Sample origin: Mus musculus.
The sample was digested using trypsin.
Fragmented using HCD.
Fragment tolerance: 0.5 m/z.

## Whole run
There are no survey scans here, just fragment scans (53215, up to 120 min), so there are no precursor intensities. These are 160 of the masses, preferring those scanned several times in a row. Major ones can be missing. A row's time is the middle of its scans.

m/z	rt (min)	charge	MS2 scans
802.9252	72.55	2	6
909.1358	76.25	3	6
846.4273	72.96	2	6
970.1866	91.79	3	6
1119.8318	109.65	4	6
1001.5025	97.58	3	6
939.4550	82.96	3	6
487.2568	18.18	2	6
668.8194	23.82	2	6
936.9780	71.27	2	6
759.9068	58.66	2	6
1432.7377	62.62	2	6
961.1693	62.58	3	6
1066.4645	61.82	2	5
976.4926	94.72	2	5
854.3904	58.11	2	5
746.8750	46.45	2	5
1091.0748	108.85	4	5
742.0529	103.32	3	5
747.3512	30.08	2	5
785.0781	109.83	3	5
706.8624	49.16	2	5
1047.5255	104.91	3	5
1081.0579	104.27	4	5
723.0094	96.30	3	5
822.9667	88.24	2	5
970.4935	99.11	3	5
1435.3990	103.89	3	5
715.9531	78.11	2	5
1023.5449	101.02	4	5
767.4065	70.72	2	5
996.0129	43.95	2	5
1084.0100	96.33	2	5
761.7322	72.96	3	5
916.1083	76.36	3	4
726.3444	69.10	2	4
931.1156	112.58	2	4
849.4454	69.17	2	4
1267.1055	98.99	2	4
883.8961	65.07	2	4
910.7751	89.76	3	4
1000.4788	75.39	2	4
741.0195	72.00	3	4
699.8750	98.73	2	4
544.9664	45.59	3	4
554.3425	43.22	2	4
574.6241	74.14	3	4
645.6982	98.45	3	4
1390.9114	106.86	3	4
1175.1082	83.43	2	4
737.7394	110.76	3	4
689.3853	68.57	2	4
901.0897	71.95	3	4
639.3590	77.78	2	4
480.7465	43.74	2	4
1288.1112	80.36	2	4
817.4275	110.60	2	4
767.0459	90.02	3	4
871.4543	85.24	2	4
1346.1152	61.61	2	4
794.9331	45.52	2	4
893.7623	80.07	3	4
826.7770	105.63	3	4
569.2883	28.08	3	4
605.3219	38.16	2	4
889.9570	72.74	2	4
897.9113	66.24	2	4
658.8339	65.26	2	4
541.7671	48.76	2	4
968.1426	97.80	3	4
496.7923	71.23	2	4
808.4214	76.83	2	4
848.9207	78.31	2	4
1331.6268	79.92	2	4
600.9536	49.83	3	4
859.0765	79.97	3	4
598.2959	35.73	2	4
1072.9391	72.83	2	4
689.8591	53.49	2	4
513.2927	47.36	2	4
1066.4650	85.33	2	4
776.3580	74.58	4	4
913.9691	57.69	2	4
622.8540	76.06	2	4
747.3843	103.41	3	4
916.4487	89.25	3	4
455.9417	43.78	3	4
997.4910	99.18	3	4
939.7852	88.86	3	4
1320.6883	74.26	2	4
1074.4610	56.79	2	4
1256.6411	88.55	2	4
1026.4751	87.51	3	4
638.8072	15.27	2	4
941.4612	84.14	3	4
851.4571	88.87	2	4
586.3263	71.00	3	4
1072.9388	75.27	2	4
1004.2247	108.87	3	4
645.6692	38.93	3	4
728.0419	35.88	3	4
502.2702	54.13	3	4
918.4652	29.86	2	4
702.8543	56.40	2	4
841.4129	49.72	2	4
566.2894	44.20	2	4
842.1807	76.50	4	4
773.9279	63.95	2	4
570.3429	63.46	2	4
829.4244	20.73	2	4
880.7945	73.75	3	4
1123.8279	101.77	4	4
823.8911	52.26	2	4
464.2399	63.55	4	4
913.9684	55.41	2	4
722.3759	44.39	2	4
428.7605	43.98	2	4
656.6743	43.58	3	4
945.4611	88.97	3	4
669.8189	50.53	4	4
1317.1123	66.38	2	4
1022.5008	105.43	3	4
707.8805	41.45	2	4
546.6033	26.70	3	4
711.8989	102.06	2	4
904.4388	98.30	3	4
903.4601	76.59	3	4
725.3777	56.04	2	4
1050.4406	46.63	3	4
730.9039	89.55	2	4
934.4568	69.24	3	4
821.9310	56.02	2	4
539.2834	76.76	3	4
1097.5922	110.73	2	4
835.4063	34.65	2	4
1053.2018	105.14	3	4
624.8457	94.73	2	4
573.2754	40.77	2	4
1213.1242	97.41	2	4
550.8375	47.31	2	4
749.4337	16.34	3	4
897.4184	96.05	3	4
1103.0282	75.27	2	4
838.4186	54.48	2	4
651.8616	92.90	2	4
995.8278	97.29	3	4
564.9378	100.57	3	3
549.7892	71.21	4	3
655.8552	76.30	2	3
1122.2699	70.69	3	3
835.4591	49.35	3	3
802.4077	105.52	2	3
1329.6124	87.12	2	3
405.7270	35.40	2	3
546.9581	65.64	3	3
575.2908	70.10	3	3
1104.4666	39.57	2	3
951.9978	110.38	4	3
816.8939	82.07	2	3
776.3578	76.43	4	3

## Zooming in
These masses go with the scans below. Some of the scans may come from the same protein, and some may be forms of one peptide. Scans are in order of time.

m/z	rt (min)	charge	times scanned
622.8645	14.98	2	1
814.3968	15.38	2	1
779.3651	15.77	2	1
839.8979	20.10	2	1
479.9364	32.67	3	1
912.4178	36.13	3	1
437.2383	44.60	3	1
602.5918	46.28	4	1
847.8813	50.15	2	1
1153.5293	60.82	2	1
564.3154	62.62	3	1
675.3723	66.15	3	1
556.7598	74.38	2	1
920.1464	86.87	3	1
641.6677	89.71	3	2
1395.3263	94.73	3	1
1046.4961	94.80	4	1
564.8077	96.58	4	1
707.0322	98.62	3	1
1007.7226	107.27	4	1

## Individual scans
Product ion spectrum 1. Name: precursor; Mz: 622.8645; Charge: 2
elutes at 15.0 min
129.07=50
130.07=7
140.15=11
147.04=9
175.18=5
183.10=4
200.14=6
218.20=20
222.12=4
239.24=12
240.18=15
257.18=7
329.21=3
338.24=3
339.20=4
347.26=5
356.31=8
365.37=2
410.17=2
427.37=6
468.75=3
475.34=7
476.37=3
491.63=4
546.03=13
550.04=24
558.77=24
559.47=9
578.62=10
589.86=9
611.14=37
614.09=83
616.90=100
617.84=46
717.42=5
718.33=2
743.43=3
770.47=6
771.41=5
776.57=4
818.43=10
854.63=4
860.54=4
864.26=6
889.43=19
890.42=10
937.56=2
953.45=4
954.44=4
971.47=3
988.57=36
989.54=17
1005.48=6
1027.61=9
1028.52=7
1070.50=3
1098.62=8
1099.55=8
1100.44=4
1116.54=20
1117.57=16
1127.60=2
Assignments: 147.04 (y1); 218.20 (y2); 347.26 (y3); 475.34 (y4); 717.42 (y6); 818.43 (y7); 889.43 (y8); 988.57 (y9); 1116.54 (y10); 558.77 (y10^2); 257.18 (b2); 356.31 (b3); 427.37 (b4); 770.47 (b7); 1027.61 (b9); 1098.62 (b10); 129.07 (y1-H2O); 200.14 (y2-H2O); 329.21 (y3-H2O); 971.47 (y9-NH3); 239.24 (b2-H2O); 240.18 (b2-NH3); 338.24 (b3-H2O); 339.20 (b3-NH3); 410.17 (b4-NH3); 550.04 (b10^2 or y10-H2O^2); 614.09 (precursor-H2O^2); 476.37 (y4 13C); 718.33 (y6 13C); 890.42 (y8 13C); 989.54 (y9 13C); 1028.52 (b9 13C); 1117.57 (y10 13C)
Assignment: KQVATIEKEAK [secure]
Protein: Serine/threonine-protein kinase TAO3 (Taok3, Q8BYC6)

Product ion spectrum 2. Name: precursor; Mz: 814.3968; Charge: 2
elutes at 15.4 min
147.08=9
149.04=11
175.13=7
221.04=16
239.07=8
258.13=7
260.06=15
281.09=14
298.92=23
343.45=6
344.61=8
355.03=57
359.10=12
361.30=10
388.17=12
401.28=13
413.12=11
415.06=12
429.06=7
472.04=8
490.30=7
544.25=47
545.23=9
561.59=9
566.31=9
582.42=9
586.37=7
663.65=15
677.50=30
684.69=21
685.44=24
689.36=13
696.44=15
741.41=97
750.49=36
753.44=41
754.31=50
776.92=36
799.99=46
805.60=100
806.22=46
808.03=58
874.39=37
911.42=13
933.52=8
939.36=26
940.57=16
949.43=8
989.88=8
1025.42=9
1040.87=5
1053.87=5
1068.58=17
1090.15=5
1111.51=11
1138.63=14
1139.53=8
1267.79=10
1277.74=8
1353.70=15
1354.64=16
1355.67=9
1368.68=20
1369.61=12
Assignments: 147.08 (y1); 388.17 (y3); 939.36 (y7); 1138.63 (y9); 1267.79 (y10); 1368.68 (y11); 260.06 (b2); 361.30 (b3); 490.30 (b4); 689.36 (b6); 1111.51 (b9); 1353.70 (b11); 677.50 (b11^2); 741.41 (b12^2); 258.13 (y2-NH3); 472.04 (b4-H2O); 544.25 (b5-NH3); 805.60 (precursor-H2O^2); 806.22 (precursor-NH3^2); 545.23 (b5-NH3 13C); 1139.53 (y9 13C); 1369.61 (y11 13C)
Assignment: MQTEAQHERELQK [secure]
Protein: Serine/threonine-protein kinase TAO3 (Taok3, Q8BYC6)

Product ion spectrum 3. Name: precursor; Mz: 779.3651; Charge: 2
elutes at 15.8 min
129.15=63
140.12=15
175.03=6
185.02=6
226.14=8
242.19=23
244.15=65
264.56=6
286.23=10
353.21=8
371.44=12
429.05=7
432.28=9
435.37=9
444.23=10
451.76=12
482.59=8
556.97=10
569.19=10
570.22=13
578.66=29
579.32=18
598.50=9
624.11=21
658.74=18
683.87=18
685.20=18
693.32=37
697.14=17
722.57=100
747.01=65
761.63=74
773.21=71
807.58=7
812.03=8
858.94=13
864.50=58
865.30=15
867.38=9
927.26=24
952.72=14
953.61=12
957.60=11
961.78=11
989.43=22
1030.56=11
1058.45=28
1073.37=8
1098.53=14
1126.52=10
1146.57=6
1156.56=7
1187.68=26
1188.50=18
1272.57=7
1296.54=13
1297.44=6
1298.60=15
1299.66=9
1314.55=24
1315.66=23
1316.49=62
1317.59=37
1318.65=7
Assignments: 244.15 (y2); 432.28 (y4); 569.19 (y5); 927.26 (y8); 1058.45 (y9); 1316.49 (y11); 658.74 (y11^2); 722.57 (y12^2); 242.19 (b2); 989.43 (b8); 1126.52 (b9); 1314.55 (b11); 129.15 (y1-H2O); 226.14 (y2-H2O); 1298.60 (y11-H2O); 353.21 (b3-H2O); 1296.54 (b11-H2O); 1098.53 (a9); 1299.66 (y11-H2O 13C); 1315.66 (b11 13C); 1317.59 (y11 13C)
Assignment: IKEEMNEDHSTPK [secure]
Protein: Serine/threonine-protein kinase TAO3 (Taok3, Q8BYC6)

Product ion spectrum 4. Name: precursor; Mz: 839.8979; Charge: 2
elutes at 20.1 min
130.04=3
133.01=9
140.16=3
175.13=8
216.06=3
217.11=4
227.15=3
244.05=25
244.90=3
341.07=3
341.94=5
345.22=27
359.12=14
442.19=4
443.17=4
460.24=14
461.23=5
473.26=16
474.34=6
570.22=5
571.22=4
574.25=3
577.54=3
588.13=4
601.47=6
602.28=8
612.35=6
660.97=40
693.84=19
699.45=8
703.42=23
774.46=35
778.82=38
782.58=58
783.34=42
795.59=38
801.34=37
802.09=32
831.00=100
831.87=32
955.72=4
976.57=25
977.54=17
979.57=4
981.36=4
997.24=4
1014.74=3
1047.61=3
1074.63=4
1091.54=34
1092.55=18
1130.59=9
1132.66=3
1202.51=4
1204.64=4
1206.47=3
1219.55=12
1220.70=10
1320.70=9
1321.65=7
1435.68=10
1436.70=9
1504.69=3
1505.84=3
Assignments: 175.13 (y1); 345.22 (y3); 473.26 (y4); 602.28 (y5); 703.42 (y6); 774.46 (y7); 976.57 (y9); 1091.54 (y10); 1219.55 (y11); 1320.70 (y12); 660.97 (y12^2); 1435.68 (y13); 782.58 (y14^2); 244.05 (b2); 359.12 (b3); 460.24 (b4); 588.13 (b5); 1206.47 (b11); 1504.69 (b14); 1074.63 (y10-NH3); 1202.51 (y11-NH3); 227.15 (b2-NH3); 341.07 (b3-H2O); 442.19 (b4-H2O); 443.17 (b4-NH3); 570.22 (b5-H2O); 216.06 (a2); 831.00 (precursor-H2O^2); 461.23 (b4 13C); 474.34 (y4 13C); 977.54 (y9 13C); 1092.55 (y10 13C); 1220.70 (y11 13C); 1321.65 (y12 13C); 1436.70 (y13 13C); 1505.84 (b14 13C)
Assignment: DQDTQDTTATEKGLR [secure]
Protein: Neurocan core protein (Ncan, P55066)

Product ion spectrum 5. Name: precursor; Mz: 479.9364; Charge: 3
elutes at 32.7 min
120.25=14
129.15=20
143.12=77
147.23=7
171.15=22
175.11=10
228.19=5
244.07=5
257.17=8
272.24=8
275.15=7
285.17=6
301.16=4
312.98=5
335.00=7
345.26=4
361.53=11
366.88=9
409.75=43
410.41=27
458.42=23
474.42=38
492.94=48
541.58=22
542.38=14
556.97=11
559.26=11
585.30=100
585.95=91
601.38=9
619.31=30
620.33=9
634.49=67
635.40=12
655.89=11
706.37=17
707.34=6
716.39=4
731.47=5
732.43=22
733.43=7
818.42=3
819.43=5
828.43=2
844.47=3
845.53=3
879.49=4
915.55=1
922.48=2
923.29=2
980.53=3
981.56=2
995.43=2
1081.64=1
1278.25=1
Assignments: 147.23 (y1); 275.15 (y2); 619.31 (y5); 732.43 (y6); 366.88 (y6^2); 879.49 (y7); 980.53 (y8); 1081.64 (y9); 541.58 (y9^2); 361.53 (y9^3); 244.07 (b2); 559.26 (b5); 706.37 (b6); 819.43 (b7); 409.75 (b7^2); 257.17 (y2-H2O); 601.38 (y5-H2O); 129.15 (y1-H2O or y2-H2O^2); 120.25 (imm(F)); 620.33 (y5 13C); 707.34 (b6 13C); 733.43 (y6 13C); 981.56 (y8 13C)
Assignment: KDLTTFLESQKK [secure]
Protein: Serine/threonine-protein kinase TAO3 (Taok3, Q8BYC6)

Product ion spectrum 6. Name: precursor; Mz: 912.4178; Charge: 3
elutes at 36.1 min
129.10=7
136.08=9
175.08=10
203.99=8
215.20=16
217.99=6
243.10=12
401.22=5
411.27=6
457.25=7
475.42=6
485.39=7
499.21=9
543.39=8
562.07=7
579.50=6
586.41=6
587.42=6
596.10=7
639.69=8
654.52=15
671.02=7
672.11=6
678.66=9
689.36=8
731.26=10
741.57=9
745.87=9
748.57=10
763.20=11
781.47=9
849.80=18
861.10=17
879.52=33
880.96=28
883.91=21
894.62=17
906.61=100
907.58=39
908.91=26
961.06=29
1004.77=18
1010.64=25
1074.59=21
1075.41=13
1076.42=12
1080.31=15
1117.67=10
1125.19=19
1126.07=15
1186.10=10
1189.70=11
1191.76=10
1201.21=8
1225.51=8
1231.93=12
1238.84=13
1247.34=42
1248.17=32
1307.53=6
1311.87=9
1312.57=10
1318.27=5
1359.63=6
Assignments: 175.08 (y1); 411.27 (y3); 1191.76 (y9); 689.36 (y11^2); 961.06 (y16^2); 1010.64 (y17^2); 1074.59 (y18^2); 1125.19 (y19^2); 1189.70 (y20^2); 1247.34 (y21^2); 1311.87 (y22^2); 243.10 (b2); 894.62 (b16^2); 1231.93 (b21^2); 1359.63 (y11-H2O); 671.02 (b12-H2O^2); 215.20 (a2); 906.61 (precursor-H2O^3); 136.08 (imm(Y))
Assignment: IEDETQVSRATQGEQDNYEMHVR [secure]
Protein: Mediator of RNA polymerase II transcription subunit 22 (Med22, Q62276)

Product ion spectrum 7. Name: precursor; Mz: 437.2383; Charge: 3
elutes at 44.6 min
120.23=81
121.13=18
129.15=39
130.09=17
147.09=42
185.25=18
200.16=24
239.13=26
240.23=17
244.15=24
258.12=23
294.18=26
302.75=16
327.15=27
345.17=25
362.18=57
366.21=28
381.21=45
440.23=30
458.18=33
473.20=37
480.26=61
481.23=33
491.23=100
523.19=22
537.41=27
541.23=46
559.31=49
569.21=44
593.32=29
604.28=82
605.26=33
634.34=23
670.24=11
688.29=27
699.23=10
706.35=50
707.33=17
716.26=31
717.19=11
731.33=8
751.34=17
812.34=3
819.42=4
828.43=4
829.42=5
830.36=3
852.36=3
Against scan 5, the neutral mass is about 128.09 Da lighter. Shared peaks include scan 5's b2, b5, b6, b7 and y1. Moved by the same mass, divided by the ion's charge: scan 5's y5 to 491.23 (y4 here), y6 to 604.28 (y5 here), y6^2 to 302.75 (y5^2 here), y7 to 751.34 (y6 here), y8 to 852.36 (y7 here).
Assignments: 147.09 (y1); 362.18 (y3); 491.23 (y4); 604.28 (y5); 302.75 (y5^2); 751.34 (y6); 852.36 (y7); 244.15 (b2); 458.18 (b4); 559.31 (b5); 706.35 (b6); 819.42 (b7); 129.15 (y1-H2O); 258.12 (y2-NH3); 440.23 (b4-H2O); 120.23 (imm(F)); 605.26 (y5 13C); 707.33 (b6 13C)
Assignment: KDLTTFLESQK [secure]
Protein: Serine/threonine-protein kinase TAO3 (Taok3, Q8BYC6)

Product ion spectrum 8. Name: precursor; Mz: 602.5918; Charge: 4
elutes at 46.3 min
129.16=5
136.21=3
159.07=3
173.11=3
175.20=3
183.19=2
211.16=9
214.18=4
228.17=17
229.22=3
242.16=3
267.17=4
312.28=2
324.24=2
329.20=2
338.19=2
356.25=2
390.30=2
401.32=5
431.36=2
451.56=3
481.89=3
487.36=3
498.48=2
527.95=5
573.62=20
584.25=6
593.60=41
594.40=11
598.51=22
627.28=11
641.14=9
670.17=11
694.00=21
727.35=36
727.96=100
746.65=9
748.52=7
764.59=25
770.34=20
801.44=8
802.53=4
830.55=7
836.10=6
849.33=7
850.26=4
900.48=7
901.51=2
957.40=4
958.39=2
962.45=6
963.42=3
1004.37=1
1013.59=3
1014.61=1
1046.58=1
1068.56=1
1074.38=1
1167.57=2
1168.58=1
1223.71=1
Assignments: 175.20 (y1); 801.44 (y7); 401.32 (y7^2); 900.48 (y8); 1013.59 (y9); 1223.71 (y11); 670.17 (y18^3); 694.00 (y19^3); 727.35 (y20^3); 770.34 (y21^3); 228.17 (b2); 329.20 (b3); 211.16 (b2-NH3); 312.28 (b3-NH3); 830.55 (b16-H2O^2); 598.51 (precursor-H2O^4); 802.53 (y7 13C); 901.51 (y8 13C); 1014.61 (y9 13C)
Assignment: VQTASGQRQDLPILVAKDNVVR [secure]
Protein: Neurocan core protein (Ncan, P55066)

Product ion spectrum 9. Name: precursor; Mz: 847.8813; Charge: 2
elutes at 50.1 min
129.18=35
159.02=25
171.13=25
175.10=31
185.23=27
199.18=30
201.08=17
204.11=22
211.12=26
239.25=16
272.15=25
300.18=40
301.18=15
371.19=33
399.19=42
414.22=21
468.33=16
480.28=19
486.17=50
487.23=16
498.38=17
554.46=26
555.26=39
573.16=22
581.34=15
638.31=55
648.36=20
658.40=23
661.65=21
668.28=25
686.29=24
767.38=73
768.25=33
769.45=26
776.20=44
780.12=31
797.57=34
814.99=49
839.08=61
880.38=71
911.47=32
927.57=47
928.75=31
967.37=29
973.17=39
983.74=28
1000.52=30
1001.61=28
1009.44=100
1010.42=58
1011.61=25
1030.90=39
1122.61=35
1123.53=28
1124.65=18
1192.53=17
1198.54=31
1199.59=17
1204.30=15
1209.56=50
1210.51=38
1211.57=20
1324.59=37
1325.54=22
Assignments: 175.10 (y1); 480.28 (y4); 581.34 (y5); 638.31 (y6); 767.38 (y7); 880.38 (y8); 1009.44 (y9); 1122.61 (y10); 1209.56 (y11); 1324.59 (y12); 185.23 (b2); 300.18 (b3); 371.19 (b4); 486.17 (b5); 573.16 (b6); 686.29 (b7); 1192.53 (y11-NH3); 555.26 (b6-H2O); 668.28 (b7-H2O); 272.15 (a3); 658.40 (a7); 839.08 (precursor-H2O^2); 487.23 (b5 13C); 768.25 (y7 13C); 1010.42 (y9 13C); 1123.53 (y10 13C); 1210.51 (y11 13C); 1325.54 (y12 13C)
Assignment: SPDADSIEIEGTSSMR [secure]
Protein: Neurocan core protein (Ncan, P55066)

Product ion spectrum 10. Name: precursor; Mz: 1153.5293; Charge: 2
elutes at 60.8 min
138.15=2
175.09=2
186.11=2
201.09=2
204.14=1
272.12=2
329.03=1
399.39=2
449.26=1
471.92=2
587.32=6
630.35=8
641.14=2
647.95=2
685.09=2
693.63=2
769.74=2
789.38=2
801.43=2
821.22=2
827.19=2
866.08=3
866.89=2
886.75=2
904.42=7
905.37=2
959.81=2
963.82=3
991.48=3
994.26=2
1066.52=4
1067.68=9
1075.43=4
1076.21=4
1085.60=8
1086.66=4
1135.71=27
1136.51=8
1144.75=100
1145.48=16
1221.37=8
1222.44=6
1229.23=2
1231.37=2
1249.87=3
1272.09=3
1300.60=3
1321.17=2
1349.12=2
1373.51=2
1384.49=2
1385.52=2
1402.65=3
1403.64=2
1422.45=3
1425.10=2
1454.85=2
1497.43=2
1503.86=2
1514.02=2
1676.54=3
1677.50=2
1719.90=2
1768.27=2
Assignments: 175.09 (y1); 1085.60 (y10); 1402.65 (y13); 1075.43 (y20^2); 587.32 (b5); 904.42 (b8); 1221.37 (b11); 1676.54 (b16); 1067.68 (y10-H2O); 1144.75 (precursor-H2O^2); 1145.48 (precursor-NH3^2); 905.37 (b8 13C); 1086.66 (y10 13C); 1222.44 (b11 13C); 1403.64 (y13 13C); 1677.50 (b16 13C)
Assignment: RDAEDAMDAMDGAVLDGRELR [secure]
Protein: Serine/arginine-rich splicing factor 2 (Srsf2, Q62093)

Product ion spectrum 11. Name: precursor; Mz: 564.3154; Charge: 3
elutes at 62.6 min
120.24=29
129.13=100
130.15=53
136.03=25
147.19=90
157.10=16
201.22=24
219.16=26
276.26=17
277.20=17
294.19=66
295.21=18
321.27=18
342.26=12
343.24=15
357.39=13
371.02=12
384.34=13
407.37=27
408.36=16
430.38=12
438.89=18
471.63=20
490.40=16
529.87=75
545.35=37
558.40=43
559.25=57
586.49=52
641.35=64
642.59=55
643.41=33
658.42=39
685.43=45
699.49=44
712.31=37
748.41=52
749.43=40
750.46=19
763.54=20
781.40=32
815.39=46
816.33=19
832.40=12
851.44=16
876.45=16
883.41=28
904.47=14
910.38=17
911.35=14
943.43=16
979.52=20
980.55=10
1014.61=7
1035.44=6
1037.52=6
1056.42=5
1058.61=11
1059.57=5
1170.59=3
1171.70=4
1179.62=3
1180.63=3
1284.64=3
Assignments: 147.19 (y1); 294.19 (y2); 407.37 (y3); 748.41 (y6); 876.45 (y7); 438.89 (y7^2); 979.52 (y8); 490.40 (y8^2); 1179.62 (y10); 136.03 (b2^2); 384.34 (b3); 641.35 (b5); 712.31 (b6); 815.39 (b7); 943.43 (b8); 1058.61 (b9); 529.87 (b9^2); 1171.70 (b10); 586.49 (b10^2); 1284.64 (b11); 699.49 (b12^2); 129.13 (y1-H2O); 276.26 (y2-H2O); 277.20 (y2-NH3); 558.40 (precursor-H2O^3); 120.24 (imm(F)); 816.33 (b7 13C); 980.55 (y8 13C); 1059.57 (b9 13C)
Assignment: NRLQEACKDILLFK [secure]
Protein: cAMP-dependent protein kinase type II-beta regulatory subunit (Prkar2b, P31324)

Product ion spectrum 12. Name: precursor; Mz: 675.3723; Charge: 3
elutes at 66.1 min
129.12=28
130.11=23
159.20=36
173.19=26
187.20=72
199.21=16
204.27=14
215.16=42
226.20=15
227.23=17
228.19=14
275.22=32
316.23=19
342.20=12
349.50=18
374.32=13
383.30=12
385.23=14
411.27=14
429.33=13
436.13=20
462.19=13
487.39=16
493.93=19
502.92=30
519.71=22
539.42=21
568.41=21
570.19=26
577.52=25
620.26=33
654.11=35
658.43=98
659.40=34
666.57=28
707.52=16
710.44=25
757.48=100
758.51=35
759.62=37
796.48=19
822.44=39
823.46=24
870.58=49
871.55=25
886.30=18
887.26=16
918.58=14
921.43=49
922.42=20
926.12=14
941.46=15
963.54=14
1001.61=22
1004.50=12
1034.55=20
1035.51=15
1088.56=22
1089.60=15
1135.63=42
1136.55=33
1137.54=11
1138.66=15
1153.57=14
Assignments: 204.27 (y2); 275.22 (y3); 374.32 (y4); 487.39 (y5); 658.43 (y7); 757.48 (y8); 870.58 (y9); 1001.61 (y10); 1088.56 (y11); 385.23 (b3); 710.44 (b6); 1153.57 (b11); 577.52 (b11^2); 1004.50 (b10-H2O); 502.92 (b10-H2O^2); 1135.63 (b11-H2O); 568.41 (b11-H2O^2); 129.12 (y1-H2O or b2^2); 659.40 (y7 13C); 758.51 (y8 13C); 871.55 (y9 13C); 1089.60 (y11 13C); 1136.55 (b11-H2O 13C)
Assignment: QKQPEVGPASMIVGNLVAGK via the M+1 peak [secure]
Protein: Disco-interacting protein 2 homolog A (Dip2a, Q8BWT5)

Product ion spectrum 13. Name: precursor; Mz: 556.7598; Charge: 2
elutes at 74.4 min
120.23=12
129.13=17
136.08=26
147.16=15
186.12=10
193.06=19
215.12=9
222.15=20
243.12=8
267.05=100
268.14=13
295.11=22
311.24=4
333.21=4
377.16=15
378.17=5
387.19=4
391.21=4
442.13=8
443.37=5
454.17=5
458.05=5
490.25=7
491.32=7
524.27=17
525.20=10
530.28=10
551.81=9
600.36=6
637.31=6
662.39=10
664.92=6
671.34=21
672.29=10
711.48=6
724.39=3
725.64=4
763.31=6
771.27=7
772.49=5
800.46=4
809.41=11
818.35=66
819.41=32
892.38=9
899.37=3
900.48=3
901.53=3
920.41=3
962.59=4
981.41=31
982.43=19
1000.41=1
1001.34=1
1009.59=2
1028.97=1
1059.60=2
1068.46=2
Assignments: 147.16 (y1); 377.16 (y3); 524.27 (y4); 671.34 (y5); 818.35 (y6); 981.41 (y7); 491.32 (y7^2); 295.11 (b2); 442.13 (b3); 129.13 (y1-H2O); 800.46 (y6-H2O); 267.05 (a2); 809.41 (a6); 120.23 (imm(F)); 136.08 (imm(Y)); 378.17 (y3 13C); 672.29 (y5 13C); 819.41 (y6 13C); 982.43 (y7 13C)
Assignment: MYFFFTEK [secure]
Protein: Semaphorin-3E (Sema3e, P70275)

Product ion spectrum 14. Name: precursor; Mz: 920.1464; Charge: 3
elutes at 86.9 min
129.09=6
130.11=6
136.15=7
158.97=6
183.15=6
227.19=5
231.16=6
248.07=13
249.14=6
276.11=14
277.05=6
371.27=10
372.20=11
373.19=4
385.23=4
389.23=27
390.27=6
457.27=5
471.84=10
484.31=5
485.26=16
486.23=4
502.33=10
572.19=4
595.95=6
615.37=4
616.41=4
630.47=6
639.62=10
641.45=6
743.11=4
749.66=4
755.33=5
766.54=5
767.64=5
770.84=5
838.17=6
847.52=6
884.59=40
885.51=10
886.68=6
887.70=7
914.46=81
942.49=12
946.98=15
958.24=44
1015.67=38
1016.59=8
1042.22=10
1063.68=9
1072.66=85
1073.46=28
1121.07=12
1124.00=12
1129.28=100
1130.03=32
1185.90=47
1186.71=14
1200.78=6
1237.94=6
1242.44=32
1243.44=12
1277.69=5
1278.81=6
Assignments: 942.49 (y7); 471.84 (y7^2); 743.11 (y12^2); 884.59 (y15^2); 958.24 (y16^2); 1015.67 (y17^2); 1072.66 (y18^2); 1129.28 (y19^2); 1185.90 (y20^2); 1242.44 (y21^2); 276.11 (b2); 389.23 (b3); 502.33 (b4); 615.37 (b5); 1063.68 (y18-H2O^2); 371.27 (b3-H2O); 372.20 (b3-NH3); 484.31 (b4-H2O); 485.26 (b4-NH3); 1042.22 (b18-H2O^2); 248.07 (a2); 914.46 (precursor-H2O^3); 390.27 (b3 13C); 486.23 (b4-NH3 13C)
Assignment: QFLILNDFPSVNEAIDQRNQQLR [probable]
Protein: Mediator of RNA polymerase II transcription subunit 22 (Med22, Q62276)

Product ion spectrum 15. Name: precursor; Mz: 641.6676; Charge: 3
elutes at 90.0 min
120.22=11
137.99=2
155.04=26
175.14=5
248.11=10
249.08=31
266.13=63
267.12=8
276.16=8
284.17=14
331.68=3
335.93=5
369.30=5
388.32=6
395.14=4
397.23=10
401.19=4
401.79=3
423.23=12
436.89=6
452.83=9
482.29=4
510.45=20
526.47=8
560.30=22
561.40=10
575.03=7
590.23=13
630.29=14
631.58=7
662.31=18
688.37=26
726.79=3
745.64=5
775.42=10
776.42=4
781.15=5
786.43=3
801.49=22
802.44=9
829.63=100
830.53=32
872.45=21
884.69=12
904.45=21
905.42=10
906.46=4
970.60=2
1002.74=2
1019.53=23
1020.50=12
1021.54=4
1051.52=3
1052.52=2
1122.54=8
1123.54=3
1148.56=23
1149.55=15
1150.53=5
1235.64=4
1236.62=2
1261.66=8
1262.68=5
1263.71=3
Assignments: 175.14 (y1); 276.16 (y2); 423.23 (y3); 560.30 (y4); 688.37 (y5); 801.49 (y6); 401.19 (y6^2); 872.45 (y7); 436.89 (y7^2); 1019.53 (y8); 510.45 (y8^2); 1148.56 (y9); 575.03 (y9^2); 1261.66 (y10); 631.58 (y10^2); 745.64 (y12^2); 781.15 (y13^2); 829.63 (y14^2); 266.13 (b2); 662.31 (b6); 331.68 (b6^2); 775.42 (b7); 388.32 (b7^2); 904.45 (b8); 452.83 (b8^2); 1051.52 (b9); 526.47 (b9^2); 1122.54 (b10); 1235.64 (b11); 884.69 (y15-H2O^2); 248.11 (b2-H2O); 249.08 (b2-NH3); 120.22 (imm(F)); 561.40 (y4 13C); 776.42 (b7 13C); 802.44 (y6 13C); 905.42 (b8 13C); 1020.50 (y8 13C); 1052.52 (b9 13C); 1123.54 (b10 13C); 1149.55 (y9 13C); 1236.62 (b11 13C); 1262.68 (y10 13C)
Assignment: HQPADLLEFALQHFTR [secure]
Protein: cAMP-dependent protein kinase type II-beta regulatory subunit (Prkar2b, P31324)

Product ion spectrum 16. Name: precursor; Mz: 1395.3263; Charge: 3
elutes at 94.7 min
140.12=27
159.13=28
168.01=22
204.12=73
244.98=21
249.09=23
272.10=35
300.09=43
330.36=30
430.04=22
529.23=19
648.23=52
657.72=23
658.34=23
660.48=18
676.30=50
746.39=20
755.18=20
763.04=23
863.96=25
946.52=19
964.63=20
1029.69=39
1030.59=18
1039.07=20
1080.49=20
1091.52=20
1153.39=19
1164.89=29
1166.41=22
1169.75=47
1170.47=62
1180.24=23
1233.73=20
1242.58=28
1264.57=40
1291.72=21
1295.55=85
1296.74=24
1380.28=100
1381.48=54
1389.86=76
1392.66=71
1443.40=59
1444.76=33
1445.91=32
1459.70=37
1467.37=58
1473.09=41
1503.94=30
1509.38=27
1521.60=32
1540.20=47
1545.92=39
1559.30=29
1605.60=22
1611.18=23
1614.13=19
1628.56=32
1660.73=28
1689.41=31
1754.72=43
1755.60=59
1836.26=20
Assignments: 660.48 (y5); 430.04 (y7^2); 657.72 (y12^2); 763.04 (y14^2); 863.96 (y16^2); 1029.69 (y19^2); 1164.89 (y22^2); 1380.28 (y26^2); 1467.37 (y28^2); 1754.72 (y34^2); 1295.55 (y38^3); 300.09 (b2); 676.30 (b6); 1521.60 (b15); 272.10 (a2); 159.13 (imm(W))
Assignment: WLFTGAPSSM[+15.9949]GVSSPSDMGVDMEATTPLGTQVAPTPTMRR via the M+1 peak [probable]
Protein: Neurocan core protein (Ncan, P55066)

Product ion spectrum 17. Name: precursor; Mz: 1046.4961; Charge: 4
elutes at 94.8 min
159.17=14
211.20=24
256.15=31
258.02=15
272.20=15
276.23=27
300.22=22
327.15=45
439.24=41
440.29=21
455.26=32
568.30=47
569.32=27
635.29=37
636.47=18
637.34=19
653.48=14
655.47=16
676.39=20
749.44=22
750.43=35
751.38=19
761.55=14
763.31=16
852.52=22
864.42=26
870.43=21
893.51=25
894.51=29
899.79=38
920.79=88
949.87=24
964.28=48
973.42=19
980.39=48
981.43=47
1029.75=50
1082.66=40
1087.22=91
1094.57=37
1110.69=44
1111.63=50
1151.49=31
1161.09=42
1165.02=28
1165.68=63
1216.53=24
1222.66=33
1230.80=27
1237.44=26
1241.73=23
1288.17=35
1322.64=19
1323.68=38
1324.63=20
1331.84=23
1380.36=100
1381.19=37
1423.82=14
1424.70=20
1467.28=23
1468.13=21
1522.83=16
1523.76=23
Assignments: 761.55 (y6); 899.79 (y17^2); 964.28 (y18^2); 1029.75 (y19^2); 1087.22 (y20^2); 1165.02 (y22^2); 1230.80 (y23^2); 1288.17 (y24^2); 1331.84 (y25^2); 1380.36 (y26^2); 920.79 (y26^3); 1423.82 (y27^2); 1467.28 (y28^2); 300.22 (b2); 676.39 (b6); 1094.57 (b10); 1151.49 (b11); 1424.70 (b14); 1322.64 (y25-H2O^2); 272.20 (a2); 159.17 (imm(W))
Assignment: WLFTGAPSSM[+15.9949]GVSSPSDMGVDMEATTPLGTQVAPTPTMRR [probable]
Protein: Neurocan core protein (Ncan, P55066)

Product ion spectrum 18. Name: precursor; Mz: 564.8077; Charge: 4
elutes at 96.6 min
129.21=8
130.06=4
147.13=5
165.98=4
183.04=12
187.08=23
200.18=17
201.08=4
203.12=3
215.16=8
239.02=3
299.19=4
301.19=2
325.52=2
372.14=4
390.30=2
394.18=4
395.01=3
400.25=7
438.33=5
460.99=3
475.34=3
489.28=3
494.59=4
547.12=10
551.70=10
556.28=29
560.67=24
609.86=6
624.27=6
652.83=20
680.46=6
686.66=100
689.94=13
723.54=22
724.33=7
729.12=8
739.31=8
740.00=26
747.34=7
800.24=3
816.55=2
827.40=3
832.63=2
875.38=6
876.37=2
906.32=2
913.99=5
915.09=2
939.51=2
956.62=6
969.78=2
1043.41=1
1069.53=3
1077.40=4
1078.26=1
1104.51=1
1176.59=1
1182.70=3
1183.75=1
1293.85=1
Assignments: 147.13 (y1); 390.30 (y3); 747.34 (y6); 875.38 (y7); 438.33 (y7^2); 551.70 (y9^2); 729.12 (y12^2); 913.99 (y15^2); 609.86 (y15^3); 652.83 (y16^3); 686.66 (y17^3); 200.18 (b2); 301.19 (b3); 800.24 (b7); 547.12 (b14^3); 129.21 (y1-H2O); 372.14 (y3-H2O); 183.04 (b2-NH3); 560.67 (precursor-H2O^4); 876.37 (y7 13C)
Assignment: AQTEVDRLLEILKEVENEK [secure]
Protein: ELKS/Rab6-interacting/CAST family member 1 (Erc1, Q99MI1)

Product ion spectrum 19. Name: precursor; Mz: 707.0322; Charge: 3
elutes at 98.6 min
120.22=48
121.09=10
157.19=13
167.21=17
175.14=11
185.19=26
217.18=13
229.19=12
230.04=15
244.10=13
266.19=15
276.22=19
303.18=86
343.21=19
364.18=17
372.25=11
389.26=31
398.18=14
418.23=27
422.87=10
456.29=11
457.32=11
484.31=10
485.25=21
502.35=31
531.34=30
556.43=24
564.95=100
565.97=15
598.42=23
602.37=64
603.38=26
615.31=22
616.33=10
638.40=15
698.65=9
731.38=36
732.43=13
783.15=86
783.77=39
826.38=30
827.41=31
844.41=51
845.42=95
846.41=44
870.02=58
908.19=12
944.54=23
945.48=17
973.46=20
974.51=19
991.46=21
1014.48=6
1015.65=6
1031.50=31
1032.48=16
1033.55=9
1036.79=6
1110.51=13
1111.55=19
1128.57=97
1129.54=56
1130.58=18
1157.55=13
Compared with scan 14, this peptide measures about 639.34 Da lighter. Shared peaks include that scan's b2, b3, b4 and b5. Shifted by that mass, divided by the ion's charge: that scan's y7 to 303.18 (y2 here), y15^2 to 564.95 (y10^2 here).
Assignments: 175.14 (y1); 303.18 (y2); 418.23 (y3); 531.34 (y4); 266.19 (y4^2); 602.37 (y5); 731.38 (y6); 845.42 (y7); 944.54 (y8); 1031.50 (y9); 1128.57 (y10); 564.95 (y10^2); 276.22 (b2); 389.26 (b3); 502.35 (b4); 615.31 (b5); 844.41 (b7); 991.46 (b8); 157.19 (y1-H2O); 1014.48 (y9-NH3); 1111.55 (y10-NH3); 372.25 (b3-NH3); 484.31 (b4-H2O); 485.25 (b4-NH3); 598.42 (b5-NH3); 826.38 (b7-H2O); 827.41 (b7-NH3 or y7-H2O); 973.46 (b17^2 or b8-H2O); 120.22 (imm(F)); 603.38 (y5 13C); 616.33 (b5 13C); 732.43 (y6 13C); 846.41 (y7 13C); 945.48 (y8 13C); 1032.48 (y9 13C); 1129.54 (y10 13C)
Assignment: QFLILNDFPSVNEAIDQR [secure]
Protein: Mediator of RNA polymerase II transcription subunit 22 (Med22, Q62276)

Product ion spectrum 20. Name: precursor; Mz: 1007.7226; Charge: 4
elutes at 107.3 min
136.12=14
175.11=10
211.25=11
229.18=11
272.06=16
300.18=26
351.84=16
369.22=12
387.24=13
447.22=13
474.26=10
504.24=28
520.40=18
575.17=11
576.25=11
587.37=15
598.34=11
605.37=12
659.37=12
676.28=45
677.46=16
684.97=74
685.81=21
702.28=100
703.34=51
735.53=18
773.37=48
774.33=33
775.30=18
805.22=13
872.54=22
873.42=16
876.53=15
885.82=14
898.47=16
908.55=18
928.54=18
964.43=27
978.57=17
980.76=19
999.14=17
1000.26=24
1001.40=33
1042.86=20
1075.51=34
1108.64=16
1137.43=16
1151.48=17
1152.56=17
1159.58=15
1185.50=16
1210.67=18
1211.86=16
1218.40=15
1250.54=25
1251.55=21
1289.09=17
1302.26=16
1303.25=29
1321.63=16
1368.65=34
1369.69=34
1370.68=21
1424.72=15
Assignments: 175.11 (y1); 504.24 (y4); 702.28 (y6); 351.84 (y6^2); 872.54 (y8); 1368.65 (y13); 684.97 (y13^2); 735.53 (y14^2); 1302.26 (y25^2); 300.18 (b2); 447.22 (b3); 676.28 (b6); 1151.48 (b11); 1250.54 (b12); 1424.72 (b14); 1369.69 (b27-H2O^2); 272.06 (a2); 387.24 (y7^2 or b7^2); 605.37 (y5 or b5); 773.37 (y7 or b7); 677.46 (b6 13C); 703.34 (y6 13C); 873.42 (y8 13C); 1251.55 (b12 13C)
Assignment: WLFTGAPSSM[+15.9949]GVSSPSDMGVDMEATTPLGTQVAPTPTMR via the M+1 peak [probable]
Protein: Neurocan core protein (Ncan, P55066)

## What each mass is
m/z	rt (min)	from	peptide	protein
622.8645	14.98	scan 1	KQVATIEKEAK	Taok3
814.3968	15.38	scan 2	MQTEAQHERELQK	Taok3
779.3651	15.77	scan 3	IKEEMNEDHSTPK	Taok3
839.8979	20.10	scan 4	DQDTQDTTATEKGLR	Ncan
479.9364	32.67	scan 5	KDLTTFLESQKK	Taok3
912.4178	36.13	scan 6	IEDETQVSRATQGEQDNYEMHVR	Med22
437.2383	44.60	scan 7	KDLTTFLESQK	Taok3
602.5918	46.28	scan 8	VQTASGQRQDLPILVAKDNVVR	Ncan
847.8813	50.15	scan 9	SPDADSIEIEGTSSMR	Ncan
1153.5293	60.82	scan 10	RDAEDAMDAMDGAVLDGRELR	Srsf2
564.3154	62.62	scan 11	NRLQEACKDILLFK	Prkar2b
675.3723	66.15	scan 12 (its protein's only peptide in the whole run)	QKQPEVGPASMIVGNLVAGK via the M+1 peak	Dip2a (rests on one peptide)
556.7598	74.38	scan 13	MYFFFTEK	Sema3e
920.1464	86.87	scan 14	QFLILNDFPSVNEAIDQRNQQLR	Med22
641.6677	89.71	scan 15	HQPADLLEFALQHFTR	Prkar2b
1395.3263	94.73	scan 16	WLFTGAPSSM[+15.9949]GVSSPSDMGVDMEATTPLGTQVAPTPTMRR via the M+1 peak	Ncan
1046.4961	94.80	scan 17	WLFTGAPSSM[+15.9949]GVSSPSDMGVDMEATTPLGTQVAPTPTMRR	Ncan
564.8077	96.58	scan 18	AQTEVDRLLEILKEVENEK	Erc1
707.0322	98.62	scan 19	QFLILNDFPSVNEAIDQR	Med22
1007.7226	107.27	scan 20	WLFTGAPSSM[+15.9949]GVSSPSDMGVDMEATTPLGTQVAPTPTMR via the M+1 peak	Ncan

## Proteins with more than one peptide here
- Scans 1, 2, 3, 5 and 7: 5 peptides of Serine/threonine-protein kinase TAO3 (Taok3, Q8BYC6). These scans cover residues 514-524, 543-554, 563-575 and 818-830 of its 898 residues.
- Scans 4, 8, 9, 16, 17 and 20: 5 peptides of Neurocan core protein (Ncan, P55066). These scans cover residues 23-37, 80-101, 446-485 and 710-725 of its 1268 residues.
- Scans 6, 14 and 19: 3 peptides of Mediator of RNA polymerase II transcription subunit 22 (Med22, Q62276). These scans cover residues 42-64 and 84-106 of its 200 residues.
- Scans 11 and 15: 2 peptides of cAMP-dependent protein kinase type II-beta regulatory subunit (Prkar2b, P31324). These scans cover residues 23-38 and 141-154 of its 416 residues.